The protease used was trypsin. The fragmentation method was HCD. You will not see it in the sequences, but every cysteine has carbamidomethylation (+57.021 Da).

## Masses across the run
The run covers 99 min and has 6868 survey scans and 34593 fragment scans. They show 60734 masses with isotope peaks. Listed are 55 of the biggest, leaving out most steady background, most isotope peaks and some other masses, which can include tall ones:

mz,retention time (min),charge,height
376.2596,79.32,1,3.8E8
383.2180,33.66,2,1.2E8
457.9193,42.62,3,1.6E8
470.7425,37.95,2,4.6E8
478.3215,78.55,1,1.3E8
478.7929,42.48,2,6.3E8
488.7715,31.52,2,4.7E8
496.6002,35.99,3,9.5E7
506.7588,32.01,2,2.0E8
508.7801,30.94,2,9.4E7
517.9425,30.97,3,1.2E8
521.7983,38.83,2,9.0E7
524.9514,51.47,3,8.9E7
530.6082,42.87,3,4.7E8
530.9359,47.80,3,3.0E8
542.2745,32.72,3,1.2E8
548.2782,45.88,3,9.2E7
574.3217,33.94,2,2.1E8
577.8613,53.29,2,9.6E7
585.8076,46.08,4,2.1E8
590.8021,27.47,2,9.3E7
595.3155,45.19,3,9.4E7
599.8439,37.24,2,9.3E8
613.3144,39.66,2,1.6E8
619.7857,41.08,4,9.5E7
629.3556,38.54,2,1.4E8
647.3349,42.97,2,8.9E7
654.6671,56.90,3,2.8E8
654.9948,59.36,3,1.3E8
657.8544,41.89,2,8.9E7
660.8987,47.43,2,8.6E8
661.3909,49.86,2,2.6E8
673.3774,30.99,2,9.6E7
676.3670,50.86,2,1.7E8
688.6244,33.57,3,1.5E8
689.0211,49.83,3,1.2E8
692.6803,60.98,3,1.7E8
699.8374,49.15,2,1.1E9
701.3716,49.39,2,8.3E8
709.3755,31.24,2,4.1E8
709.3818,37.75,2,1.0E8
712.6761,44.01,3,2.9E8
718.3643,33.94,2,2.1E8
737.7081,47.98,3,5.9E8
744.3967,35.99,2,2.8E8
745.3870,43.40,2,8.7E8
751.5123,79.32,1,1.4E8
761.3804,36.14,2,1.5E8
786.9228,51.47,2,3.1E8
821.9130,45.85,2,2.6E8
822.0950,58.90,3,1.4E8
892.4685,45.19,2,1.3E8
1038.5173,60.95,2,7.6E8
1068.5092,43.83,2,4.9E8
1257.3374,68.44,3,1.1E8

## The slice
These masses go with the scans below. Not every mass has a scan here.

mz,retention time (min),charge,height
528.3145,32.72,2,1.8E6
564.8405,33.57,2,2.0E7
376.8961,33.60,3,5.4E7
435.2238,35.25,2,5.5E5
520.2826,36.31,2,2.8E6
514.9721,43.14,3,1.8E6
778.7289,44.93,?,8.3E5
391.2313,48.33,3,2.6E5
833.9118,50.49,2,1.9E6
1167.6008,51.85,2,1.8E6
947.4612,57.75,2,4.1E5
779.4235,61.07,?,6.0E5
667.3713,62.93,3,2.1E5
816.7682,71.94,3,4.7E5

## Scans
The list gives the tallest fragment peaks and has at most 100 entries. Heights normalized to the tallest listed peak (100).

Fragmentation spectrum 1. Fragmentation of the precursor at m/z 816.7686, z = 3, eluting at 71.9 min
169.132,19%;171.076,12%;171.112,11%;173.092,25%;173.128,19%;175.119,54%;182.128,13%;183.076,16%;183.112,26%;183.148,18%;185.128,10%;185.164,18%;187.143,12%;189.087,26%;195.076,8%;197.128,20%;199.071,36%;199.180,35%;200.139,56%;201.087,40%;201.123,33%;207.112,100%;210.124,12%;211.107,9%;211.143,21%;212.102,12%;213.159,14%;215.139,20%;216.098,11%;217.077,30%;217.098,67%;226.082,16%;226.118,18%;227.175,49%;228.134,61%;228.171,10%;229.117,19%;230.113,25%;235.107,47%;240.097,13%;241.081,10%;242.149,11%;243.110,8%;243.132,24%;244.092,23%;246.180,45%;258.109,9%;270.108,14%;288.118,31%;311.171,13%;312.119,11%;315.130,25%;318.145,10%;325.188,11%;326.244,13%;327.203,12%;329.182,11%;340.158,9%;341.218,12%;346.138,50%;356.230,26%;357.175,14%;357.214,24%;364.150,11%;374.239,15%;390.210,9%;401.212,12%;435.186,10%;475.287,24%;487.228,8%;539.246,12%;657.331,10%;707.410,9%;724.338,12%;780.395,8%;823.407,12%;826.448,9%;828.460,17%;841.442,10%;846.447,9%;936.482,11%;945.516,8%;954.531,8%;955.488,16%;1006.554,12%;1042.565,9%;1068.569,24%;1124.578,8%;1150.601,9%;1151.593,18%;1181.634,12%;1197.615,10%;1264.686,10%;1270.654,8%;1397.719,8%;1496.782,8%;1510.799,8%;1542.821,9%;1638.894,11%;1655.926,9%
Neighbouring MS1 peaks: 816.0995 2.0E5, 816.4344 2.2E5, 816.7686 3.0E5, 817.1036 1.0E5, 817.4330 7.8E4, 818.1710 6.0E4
Best match: FSEAENLLEIVRDDLNLTQVK picked at isotope +2
Assignment confidence: confident
Peaks accounted for: 207.11 -> a2 | 217.10 -> b2-H2O | 228.17 -> y2-H2O | 235.11 -> b2 | 246.18 -> y2 | 270.11 -> int. SEA-H2O | 288.12 -> int. SEA | 311.17 -> int. NLT-H2O | 315.13 -> int. AEN | 329.18 -> int. NLT | 341.22 -> int. NLL | 346.14 -> b3-H2O | 356.23 -> y3-H2O | 357.18 -> int. ENL | 357.21 -> y3-NH3 | 364.15 -> b3 | 374.24 -> y3 | 435.19 -> b4 | 475.29 -> y4 | 707.41 -> y12++ | 828.46 -> y14++ | 1006.55 -> y17++ | 1638.89 -> y14-NH3 | 1655.93 -> y14

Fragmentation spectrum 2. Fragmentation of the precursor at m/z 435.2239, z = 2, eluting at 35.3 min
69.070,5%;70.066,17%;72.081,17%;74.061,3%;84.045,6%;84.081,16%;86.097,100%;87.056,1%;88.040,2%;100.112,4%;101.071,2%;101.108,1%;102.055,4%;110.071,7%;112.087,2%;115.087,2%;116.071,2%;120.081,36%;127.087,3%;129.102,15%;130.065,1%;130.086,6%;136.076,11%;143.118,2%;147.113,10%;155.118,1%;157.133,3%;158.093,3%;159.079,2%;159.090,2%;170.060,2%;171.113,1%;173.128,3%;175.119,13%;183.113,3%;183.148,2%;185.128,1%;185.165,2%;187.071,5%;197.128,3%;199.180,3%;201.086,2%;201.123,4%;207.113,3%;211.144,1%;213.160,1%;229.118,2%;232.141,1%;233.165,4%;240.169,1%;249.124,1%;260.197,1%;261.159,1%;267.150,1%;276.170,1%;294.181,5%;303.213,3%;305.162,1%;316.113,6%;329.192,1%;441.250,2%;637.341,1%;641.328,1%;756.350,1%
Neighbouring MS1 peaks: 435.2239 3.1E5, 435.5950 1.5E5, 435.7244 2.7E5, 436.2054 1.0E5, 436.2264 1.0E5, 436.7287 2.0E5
Best match: IDAEFFK
Assignment confidence: fairly confident
Peaks accounted for: 84.05 -> imm(E-H2O) | 84.08 -> imm(K-NH3) | 86.10 -> imm(L/I) | 88.04 -> imm(D) | 101.11 -> imm(K) | 102.06 -> imm(E) | 120.08 -> imm(F) | 129.10 -> y1-H2O | 130.09 -> y1-NH3 | 147.11 -> y1 | 187.07 -> int. DA | 201.09 -> int. AE | 201.12 -> a2 | 229.12 -> b2 | 276.17 -> y2-H2O | 294.18 -> y2 | 316.11 -> int. DAE | 441.25 -> y3 | 641.33 -> y5 | 756.35 -> y6

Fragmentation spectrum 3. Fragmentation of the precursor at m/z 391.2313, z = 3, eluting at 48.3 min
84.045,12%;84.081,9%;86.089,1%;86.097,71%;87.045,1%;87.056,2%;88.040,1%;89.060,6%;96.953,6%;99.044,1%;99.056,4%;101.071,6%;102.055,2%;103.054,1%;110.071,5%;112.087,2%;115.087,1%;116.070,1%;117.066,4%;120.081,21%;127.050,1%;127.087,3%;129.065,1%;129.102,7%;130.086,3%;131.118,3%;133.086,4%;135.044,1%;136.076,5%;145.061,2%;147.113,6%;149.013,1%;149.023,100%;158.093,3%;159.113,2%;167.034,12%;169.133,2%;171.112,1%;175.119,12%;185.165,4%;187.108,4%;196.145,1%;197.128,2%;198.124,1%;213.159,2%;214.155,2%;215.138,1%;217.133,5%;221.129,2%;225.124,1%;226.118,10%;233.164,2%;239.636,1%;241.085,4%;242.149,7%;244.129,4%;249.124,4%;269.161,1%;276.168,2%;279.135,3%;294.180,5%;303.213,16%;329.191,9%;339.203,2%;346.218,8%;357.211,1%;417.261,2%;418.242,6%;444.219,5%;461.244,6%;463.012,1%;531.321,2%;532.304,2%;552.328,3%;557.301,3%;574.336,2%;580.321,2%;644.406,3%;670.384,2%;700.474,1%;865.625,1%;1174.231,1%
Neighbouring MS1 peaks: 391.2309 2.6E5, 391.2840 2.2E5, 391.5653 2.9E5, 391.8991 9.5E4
Best match: GSVLQILDK[Carbamyl]R
Assignment confidence: fairly confident
Peaks accounted for: 84.05 -> imm(Q-NH3) | 86.10 -> imm(L/I) | 88.04 -> imm(D) | 101.07 -> imm(Q) | 112.09 -> imm(R-NH3) | 117.07 -> a2 | 127.05 -> b2-H2O | 145.06 -> b2 | 158.09 -> y1-NH3 | 175.12 -> y1 | 226.12 -> b3-H2O | 244.13 -> b3 | 329.19 -> y2-NH3 | 339.20 -> b4-H2O | 346.22 -> y2 | 357.21 -> b4 | 444.22 -> y3-NH3 | 461.24 -> y3 | 557.30 -> y4-NH3 | 574.34 -> y4 | 670.38 -> y5-NH3

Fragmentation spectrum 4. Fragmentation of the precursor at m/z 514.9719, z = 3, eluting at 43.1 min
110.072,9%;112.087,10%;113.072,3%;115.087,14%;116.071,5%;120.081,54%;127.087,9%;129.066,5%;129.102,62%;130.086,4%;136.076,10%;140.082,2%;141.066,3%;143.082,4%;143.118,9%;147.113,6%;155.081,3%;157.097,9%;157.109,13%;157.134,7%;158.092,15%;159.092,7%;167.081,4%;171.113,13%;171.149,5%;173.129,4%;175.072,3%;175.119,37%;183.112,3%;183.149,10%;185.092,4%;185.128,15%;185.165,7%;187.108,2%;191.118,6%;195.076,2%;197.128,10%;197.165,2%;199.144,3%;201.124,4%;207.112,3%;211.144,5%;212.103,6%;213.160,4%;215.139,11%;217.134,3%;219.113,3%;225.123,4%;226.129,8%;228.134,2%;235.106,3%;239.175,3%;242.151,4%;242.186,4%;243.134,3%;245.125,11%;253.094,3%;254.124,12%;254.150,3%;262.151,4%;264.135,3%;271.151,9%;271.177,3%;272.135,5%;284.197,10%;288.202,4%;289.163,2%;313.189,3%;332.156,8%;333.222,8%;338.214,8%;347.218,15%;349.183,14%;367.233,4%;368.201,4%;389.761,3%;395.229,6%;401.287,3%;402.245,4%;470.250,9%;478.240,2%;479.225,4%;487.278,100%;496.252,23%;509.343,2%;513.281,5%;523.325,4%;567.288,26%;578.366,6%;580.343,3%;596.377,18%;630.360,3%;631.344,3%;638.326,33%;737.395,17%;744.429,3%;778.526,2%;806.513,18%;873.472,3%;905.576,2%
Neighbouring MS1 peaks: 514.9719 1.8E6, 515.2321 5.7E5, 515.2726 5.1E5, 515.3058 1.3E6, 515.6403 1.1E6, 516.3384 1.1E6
Best match: LGIKPSPIVAAFSSR
Assignment confidence: confident
Peaks accounted for: 112.09 -> imm(R-NH3) | 120.08 -> imm(F) | 143.12 -> a2 | 157.11 -> y1-H2O | 158.09 -> y1-NH3 | 171.11 -> b2 | 175.12 -> y1 | 242.15 -> int. VAA | 245.13 -> y2-NH3 | 262.15 -> y2 | 284.20 -> b3 | 313.19 -> int. KPS | 332.16 -> y3-NH3 | 338.21 -> b7-H2O++ | 347.22 -> b7++ | 349.18 -> y3 | 395.23 -> int. PSPI | 478.24 -> y4-H2O | 479.23 -> y4-NH3 | 496.25 -> y4 | 509.34 -> b5 | 567.29 -> y5 | 578.37 -> b6-H2O | 596.38 -> b6 | 630.36 -> y12++ | 638.33 -> y6 | 737.40 -> y7 | 806.51 -> b8 | 905.58 -> b9

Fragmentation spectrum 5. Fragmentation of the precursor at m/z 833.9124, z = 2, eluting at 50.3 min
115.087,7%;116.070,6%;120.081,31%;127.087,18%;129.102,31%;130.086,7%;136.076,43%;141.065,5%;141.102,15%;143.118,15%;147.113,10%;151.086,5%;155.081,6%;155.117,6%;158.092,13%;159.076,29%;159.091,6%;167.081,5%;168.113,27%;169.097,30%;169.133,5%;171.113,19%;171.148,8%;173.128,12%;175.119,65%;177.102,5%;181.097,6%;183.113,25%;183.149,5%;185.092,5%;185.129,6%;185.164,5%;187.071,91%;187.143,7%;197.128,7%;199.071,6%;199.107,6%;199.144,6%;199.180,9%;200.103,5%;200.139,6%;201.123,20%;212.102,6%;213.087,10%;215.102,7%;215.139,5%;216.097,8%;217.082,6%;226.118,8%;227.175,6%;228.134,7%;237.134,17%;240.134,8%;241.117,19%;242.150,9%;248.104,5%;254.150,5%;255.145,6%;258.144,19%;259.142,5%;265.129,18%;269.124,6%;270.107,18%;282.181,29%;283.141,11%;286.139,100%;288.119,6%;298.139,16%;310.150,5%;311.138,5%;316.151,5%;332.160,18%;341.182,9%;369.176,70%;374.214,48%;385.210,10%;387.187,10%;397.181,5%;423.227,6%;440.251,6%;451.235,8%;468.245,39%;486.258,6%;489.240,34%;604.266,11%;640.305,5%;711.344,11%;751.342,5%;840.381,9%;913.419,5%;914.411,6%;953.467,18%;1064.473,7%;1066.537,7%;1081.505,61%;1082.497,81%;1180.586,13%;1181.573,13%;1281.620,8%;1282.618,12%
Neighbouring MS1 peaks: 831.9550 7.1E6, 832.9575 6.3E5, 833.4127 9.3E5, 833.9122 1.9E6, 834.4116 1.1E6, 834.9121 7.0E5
Best match: DAVVTVPAYFNDAQR picked at isotope +1
Assignment confidence: fairly confident
Peaks accounted for: 120.08 -> imm(F) | 136.08 -> imm(Y) | 158.09 -> y1-NH3 | 159.08 -> a2 | 175.12 -> y1 | 187.07 -> b2 | 258.14 -> a3 | 286.14 -> b3 | 332.16 -> int. PAY | 374.21 -> y3 | 385.21 -> b4 | 468.25 -> b5-H2O | 486.26 -> b5 | 489.24 -> y4 | 913.42 -> y7 | 1064.47 -> y9-NH3 | 1081.51 -> y9 | 1281.62 -> y11 | 1282.62 -> y11 13C

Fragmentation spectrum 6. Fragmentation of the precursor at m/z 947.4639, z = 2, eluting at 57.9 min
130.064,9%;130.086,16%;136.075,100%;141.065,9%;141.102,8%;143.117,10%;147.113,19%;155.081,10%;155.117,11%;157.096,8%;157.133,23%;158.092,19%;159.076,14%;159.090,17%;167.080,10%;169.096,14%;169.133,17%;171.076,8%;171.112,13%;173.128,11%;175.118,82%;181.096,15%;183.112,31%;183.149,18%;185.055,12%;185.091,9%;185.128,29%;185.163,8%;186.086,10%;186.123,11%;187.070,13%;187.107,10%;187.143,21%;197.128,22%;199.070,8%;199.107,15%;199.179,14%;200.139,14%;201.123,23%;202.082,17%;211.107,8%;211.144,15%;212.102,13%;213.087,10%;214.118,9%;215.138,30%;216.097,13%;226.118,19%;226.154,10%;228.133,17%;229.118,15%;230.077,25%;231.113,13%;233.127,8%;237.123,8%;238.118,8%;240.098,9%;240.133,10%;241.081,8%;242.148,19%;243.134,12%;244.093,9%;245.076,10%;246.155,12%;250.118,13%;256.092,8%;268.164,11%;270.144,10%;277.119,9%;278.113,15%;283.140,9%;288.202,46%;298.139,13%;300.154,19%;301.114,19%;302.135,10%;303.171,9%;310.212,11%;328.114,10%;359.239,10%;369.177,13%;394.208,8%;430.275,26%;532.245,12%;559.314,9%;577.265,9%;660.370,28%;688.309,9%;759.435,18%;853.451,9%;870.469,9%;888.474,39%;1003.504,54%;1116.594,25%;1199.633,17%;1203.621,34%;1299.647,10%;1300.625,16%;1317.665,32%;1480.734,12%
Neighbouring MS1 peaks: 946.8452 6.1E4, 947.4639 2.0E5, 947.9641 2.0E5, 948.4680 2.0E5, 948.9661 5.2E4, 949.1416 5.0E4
Best match: IADNYNSIDEVTEALAR
Assignment confidence: confident
Peaks accounted for: 136.08 -> imm(Y) | 157.13 -> a2 | 158.09 -> y1-NH3 | 175.12 -> y1 | 185.13 -> b2 | 246.16 -> y2 | 300.15 -> b3 | 301.11 -> int. ADN | 302.14 -> int. TEA | 359.24 -> y3 | 430.28 -> y4 | 559.31 -> y5 | 577.27 -> b5 | 660.37 -> y6 | 759.44 -> y7 | 870.47 -> y8-H2O | 888.47 -> y8 | 1003.50 -> y9 | 1116.59 -> y10 | 1203.62 -> y11 | 1299.65 -> y12-H2O | 1300.63 -> y12-NH3 | 1317.67 -> y12 | 1480.73 -> y13

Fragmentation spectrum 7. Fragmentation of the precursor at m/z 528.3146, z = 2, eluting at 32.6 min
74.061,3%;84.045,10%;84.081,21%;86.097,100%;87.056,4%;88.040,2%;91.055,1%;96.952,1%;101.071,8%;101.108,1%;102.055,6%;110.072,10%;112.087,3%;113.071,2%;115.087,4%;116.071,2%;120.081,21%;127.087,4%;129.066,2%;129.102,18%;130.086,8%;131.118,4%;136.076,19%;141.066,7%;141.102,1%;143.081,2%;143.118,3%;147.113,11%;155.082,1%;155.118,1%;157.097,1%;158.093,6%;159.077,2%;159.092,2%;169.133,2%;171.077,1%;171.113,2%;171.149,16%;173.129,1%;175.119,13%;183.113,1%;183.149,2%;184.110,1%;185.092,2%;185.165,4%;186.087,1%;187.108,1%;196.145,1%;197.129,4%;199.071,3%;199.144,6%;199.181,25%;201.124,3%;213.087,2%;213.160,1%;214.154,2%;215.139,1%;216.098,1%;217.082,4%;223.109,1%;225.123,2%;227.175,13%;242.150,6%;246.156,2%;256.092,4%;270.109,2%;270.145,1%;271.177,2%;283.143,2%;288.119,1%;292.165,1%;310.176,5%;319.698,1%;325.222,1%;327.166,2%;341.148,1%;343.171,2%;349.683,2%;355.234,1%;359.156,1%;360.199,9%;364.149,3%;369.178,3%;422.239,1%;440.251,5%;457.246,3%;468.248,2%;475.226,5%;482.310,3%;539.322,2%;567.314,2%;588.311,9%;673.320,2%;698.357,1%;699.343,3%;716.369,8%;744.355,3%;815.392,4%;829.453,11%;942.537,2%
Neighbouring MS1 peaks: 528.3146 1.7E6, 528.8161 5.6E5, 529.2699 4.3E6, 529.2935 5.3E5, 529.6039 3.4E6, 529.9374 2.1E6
Best match: ILLQLQDGR
Assignment confidence: leaning
Alternatives: ILLQLDQGR (doubtful)
These differ by one swap of neighbours.
Peaks accounted for (first sequence): 84.05 -> imm(Q-NH3) | 86.10 -> imm(L/I) | 88.04 -> imm(D) | 101.07 -> imm(Q) | 112.09 -> imm(R-NH3) | 158.09 -> y1-NH3 | 175.12 -> y1 | 199.18 -> a2 | 227.18 -> b2 | 349.68 -> y6-H2O++ | 355.23 -> int. LLQ | 475.23 -> y4 | 588.31 -> y5 | 698.36 -> y6-H2O | 699.34 -> y6-NH3 | 716.37 -> y6 | 829.45 -> y7 | 942.54 -> y8

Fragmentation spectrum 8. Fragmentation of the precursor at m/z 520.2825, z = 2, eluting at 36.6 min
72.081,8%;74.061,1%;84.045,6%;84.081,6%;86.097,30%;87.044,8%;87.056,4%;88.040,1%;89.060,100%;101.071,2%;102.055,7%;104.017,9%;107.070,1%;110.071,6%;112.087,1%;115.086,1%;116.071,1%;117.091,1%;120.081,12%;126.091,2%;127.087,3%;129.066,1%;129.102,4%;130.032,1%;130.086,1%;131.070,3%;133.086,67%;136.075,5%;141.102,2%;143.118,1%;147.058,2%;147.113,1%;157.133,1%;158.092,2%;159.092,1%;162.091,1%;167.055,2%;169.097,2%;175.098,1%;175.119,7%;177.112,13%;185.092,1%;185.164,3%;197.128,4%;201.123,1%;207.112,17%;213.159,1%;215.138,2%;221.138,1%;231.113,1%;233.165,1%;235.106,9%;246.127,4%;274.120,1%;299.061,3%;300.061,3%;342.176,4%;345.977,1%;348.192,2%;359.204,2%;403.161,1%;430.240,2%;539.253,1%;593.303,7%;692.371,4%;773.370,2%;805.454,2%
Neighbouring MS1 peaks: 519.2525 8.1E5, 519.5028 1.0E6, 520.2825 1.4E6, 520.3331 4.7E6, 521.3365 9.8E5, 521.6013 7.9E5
Best match: SFLVYAPSR
Assignment confidence: confident
Peaks accounted for: 72.08 -> imm(V) | 86.10 -> imm(L/I) | 112.09 -> imm(R-NH3) | 120.08 -> imm(F) | 136.08 -> imm(Y) | 158.09 -> y1-NH3 | 175.12 -> y1 | 207.11 -> a2 | 235.11 -> b2 | 342.18 -> y3-NH3 | 348.19 -> b3 | 359.20 -> y3 | 430.24 -> y4 | 593.30 -> y5 | 692.37 -> y6 | 805.45 -> y7

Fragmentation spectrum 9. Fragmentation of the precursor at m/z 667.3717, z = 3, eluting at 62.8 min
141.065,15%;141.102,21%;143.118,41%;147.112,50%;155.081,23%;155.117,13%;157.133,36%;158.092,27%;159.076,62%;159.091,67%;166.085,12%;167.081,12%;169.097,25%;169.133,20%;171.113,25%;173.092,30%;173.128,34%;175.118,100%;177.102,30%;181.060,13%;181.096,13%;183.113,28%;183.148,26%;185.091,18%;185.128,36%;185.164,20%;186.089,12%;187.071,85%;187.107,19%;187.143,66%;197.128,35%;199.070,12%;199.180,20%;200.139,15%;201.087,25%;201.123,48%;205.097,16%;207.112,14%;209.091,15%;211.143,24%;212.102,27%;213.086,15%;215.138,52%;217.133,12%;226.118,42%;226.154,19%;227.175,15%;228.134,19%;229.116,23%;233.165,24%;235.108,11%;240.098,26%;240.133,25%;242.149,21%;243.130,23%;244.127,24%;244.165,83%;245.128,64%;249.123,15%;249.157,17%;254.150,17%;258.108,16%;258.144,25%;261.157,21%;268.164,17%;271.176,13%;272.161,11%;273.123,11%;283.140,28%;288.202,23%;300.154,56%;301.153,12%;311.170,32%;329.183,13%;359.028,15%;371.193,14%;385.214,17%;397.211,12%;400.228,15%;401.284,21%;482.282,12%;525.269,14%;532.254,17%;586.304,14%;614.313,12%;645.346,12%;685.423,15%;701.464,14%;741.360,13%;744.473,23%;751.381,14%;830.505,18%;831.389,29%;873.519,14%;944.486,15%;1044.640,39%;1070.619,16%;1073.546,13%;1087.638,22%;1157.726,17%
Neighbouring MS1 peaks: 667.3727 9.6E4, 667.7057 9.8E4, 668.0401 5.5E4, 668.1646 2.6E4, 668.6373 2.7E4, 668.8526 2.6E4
Best match: RIDM[Oxidation]IEGLEQIAGLSIPK picked at isotope +1
Assignment confidence: leaning
Peaks accounted for: 147.11 -> y1 | 226.15 -> y2-H2O | 244.17 -> y2 | 385.21 -> b3 | 532.25 -> b4 | 685.42 -> y7 | 944.49 -> b8

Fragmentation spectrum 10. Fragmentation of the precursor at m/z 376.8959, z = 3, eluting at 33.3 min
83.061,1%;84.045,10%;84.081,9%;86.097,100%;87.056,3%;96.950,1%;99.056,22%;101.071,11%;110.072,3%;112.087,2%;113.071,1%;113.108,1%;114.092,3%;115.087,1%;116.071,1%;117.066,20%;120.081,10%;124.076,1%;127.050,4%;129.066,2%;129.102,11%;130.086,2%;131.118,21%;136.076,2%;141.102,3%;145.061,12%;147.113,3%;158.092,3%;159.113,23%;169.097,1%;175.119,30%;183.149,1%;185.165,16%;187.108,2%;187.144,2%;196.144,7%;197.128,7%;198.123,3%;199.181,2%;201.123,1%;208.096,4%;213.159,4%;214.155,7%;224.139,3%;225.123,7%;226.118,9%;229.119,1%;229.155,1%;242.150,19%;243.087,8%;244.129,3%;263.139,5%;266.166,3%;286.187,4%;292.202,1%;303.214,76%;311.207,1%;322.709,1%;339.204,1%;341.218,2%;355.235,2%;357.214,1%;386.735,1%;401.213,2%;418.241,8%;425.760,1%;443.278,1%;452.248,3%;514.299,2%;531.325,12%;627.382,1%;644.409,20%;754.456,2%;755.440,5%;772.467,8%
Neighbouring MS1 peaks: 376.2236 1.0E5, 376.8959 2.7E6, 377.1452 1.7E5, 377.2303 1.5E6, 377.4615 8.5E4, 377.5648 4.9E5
Against scan 3, this peptide measures about 43.01 Da lighter. Shared peaks include that scan's b2, b3, b4 and y1. Moved by the same mass: that scan's y2 to 303.21, y3 to 418.24, y4 to 531.33.
Best match: GSVLQILDKR
Assignment confidence: confident
Peaks accounted for: 84.05 -> imm(Q-NH3) | 84.08 -> imm(K-NH3) | 86.10 -> imm(L/I) | 101.07 -> imm(Q) | 112.09 -> imm(R-NH3) | 117.07 -> a2 | 127.05 -> b2-H2O | 145.06 -> b2 | 158.09 -> y1-NH3 | 159.11 -> int. SV-CO | 169.10 -> int. SV-H2O | 175.12 -> y1 | 185.17 -> int. VL-CO | 187.11 -> int. SV | 201.12 -> int. LD-CO | 213.16 -> int. VL | 214.16 -> int. LQ-CO | 226.12 -> b3-H2O | 229.12 -> int. LD | 242.15 -> int. LQ | 244.13 -> b3 | 266.17 -> y4++ | 286.19 -> y2-NH3 | 303.21 -> y2 | 322.71 -> y5++ | 339.20 -> b4-H2O | 341.22 -> int. VLQ | 355.24 -> int. LQI | 357.21 -> b4 | 386.74 -> y6++ | 401.21 -> y3-NH3 | 418.24 -> y3 | 443.28 -> y7++ | 514.30 -> y4-NH3 | 531.33 -> y4 | 627.38 -> y5-NH3 | 644.41 -> y5 | 754.46 -> y6-H2O | 755.44 -> y6-NH3 | 772.47 -> y6

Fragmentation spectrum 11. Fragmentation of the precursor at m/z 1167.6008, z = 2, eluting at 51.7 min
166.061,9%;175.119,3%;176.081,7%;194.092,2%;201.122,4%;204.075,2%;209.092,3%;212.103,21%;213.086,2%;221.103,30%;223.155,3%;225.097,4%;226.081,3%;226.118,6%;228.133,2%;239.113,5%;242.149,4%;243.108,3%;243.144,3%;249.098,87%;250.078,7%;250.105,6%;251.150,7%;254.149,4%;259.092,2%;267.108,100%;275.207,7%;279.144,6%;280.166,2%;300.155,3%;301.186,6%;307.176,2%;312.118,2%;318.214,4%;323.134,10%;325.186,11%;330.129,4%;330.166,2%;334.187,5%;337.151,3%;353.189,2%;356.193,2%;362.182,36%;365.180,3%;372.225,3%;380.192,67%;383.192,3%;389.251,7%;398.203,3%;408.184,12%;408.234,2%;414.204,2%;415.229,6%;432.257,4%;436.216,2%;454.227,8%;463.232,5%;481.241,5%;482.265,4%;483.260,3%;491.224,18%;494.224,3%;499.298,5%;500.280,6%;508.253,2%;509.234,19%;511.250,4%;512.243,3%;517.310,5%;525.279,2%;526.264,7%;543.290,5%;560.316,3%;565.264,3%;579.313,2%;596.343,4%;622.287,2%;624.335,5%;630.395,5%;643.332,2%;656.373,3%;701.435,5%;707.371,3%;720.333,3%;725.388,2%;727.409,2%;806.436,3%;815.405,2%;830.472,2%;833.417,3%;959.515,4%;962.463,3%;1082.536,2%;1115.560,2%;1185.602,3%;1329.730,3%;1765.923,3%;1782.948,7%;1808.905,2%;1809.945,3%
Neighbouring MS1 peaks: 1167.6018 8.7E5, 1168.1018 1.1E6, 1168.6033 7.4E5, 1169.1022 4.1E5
Best match: EHLEHNLEGLTVEEAIQNKK picked at isotope +3
Assignment confidence: tentative
Alternatives: EHLEHN[Deamidated]LEGLTVEEAIQNKK picked at isotope +2 (doubtful)
Either deamidation, or the instrument picked a heavier isotope.
Peaks accounted for (first sequence): 201.12 -> int. TV | 223.16 -> int. HL-CO | 228.13 -> int. NL | 239.11 -> a2 | 242.15 -> int. IQ | 243.11 -> int. QN | 243.14 -> int. NK | 249.10 -> b2-H2O | 251.15 -> int. HL | 259.09 -> int. EE | 267.11 -> b2 | 275.21 -> y2 | 300.16 -> int. LEG | 312.12 -> int. EEA-H2O | 330.13 -> int. EEA | 330.17 -> int. TVE | 356.19 -> int. IQN | 362.18 -> b3-H2O | 372.23 -> y3-NH3 | 380.19 -> b3 | 389.25 -> y3 | 481.24 -> a4 | 491.22 -> b4-H2O | 499.30 -> y4-H2O | 500.28 -> y4-NH3 | 509.23 -> b4 | 517.31 -> y4 | 630.40 -> y5 | 656.37 -> y12-H2O++ | 701.44 -> y6 | 830.47 -> y7 | 959.52 -> y8 | 1329.73 -> y12

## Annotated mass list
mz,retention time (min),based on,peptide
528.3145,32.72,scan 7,ILLQLQDGR (uncertain)
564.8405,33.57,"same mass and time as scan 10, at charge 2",GSVLQILDKR
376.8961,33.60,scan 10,GSVLQILDKR
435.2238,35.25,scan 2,IDAEFFK
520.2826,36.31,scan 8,SFLVYAPSR
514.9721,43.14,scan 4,LGIKPSPIVAAFSSR
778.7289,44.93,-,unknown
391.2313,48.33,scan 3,GSVLQILDK[Carbamyl]R
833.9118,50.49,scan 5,DAVVTVPAYFNDAQR picked at isotope +1
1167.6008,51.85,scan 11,EHLEHNLEGLTVEEAIQNKK picked at isotope +3 (uncertain)
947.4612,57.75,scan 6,IADNYNSIDEVTEALAR
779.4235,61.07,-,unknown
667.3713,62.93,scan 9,RIDM[Oxidation]IEGLEQIAGLSIPK picked at isotope +1 (uncertain)
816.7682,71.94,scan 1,FSEAENLLEIVRDDLNLTQVK picked at isotope +2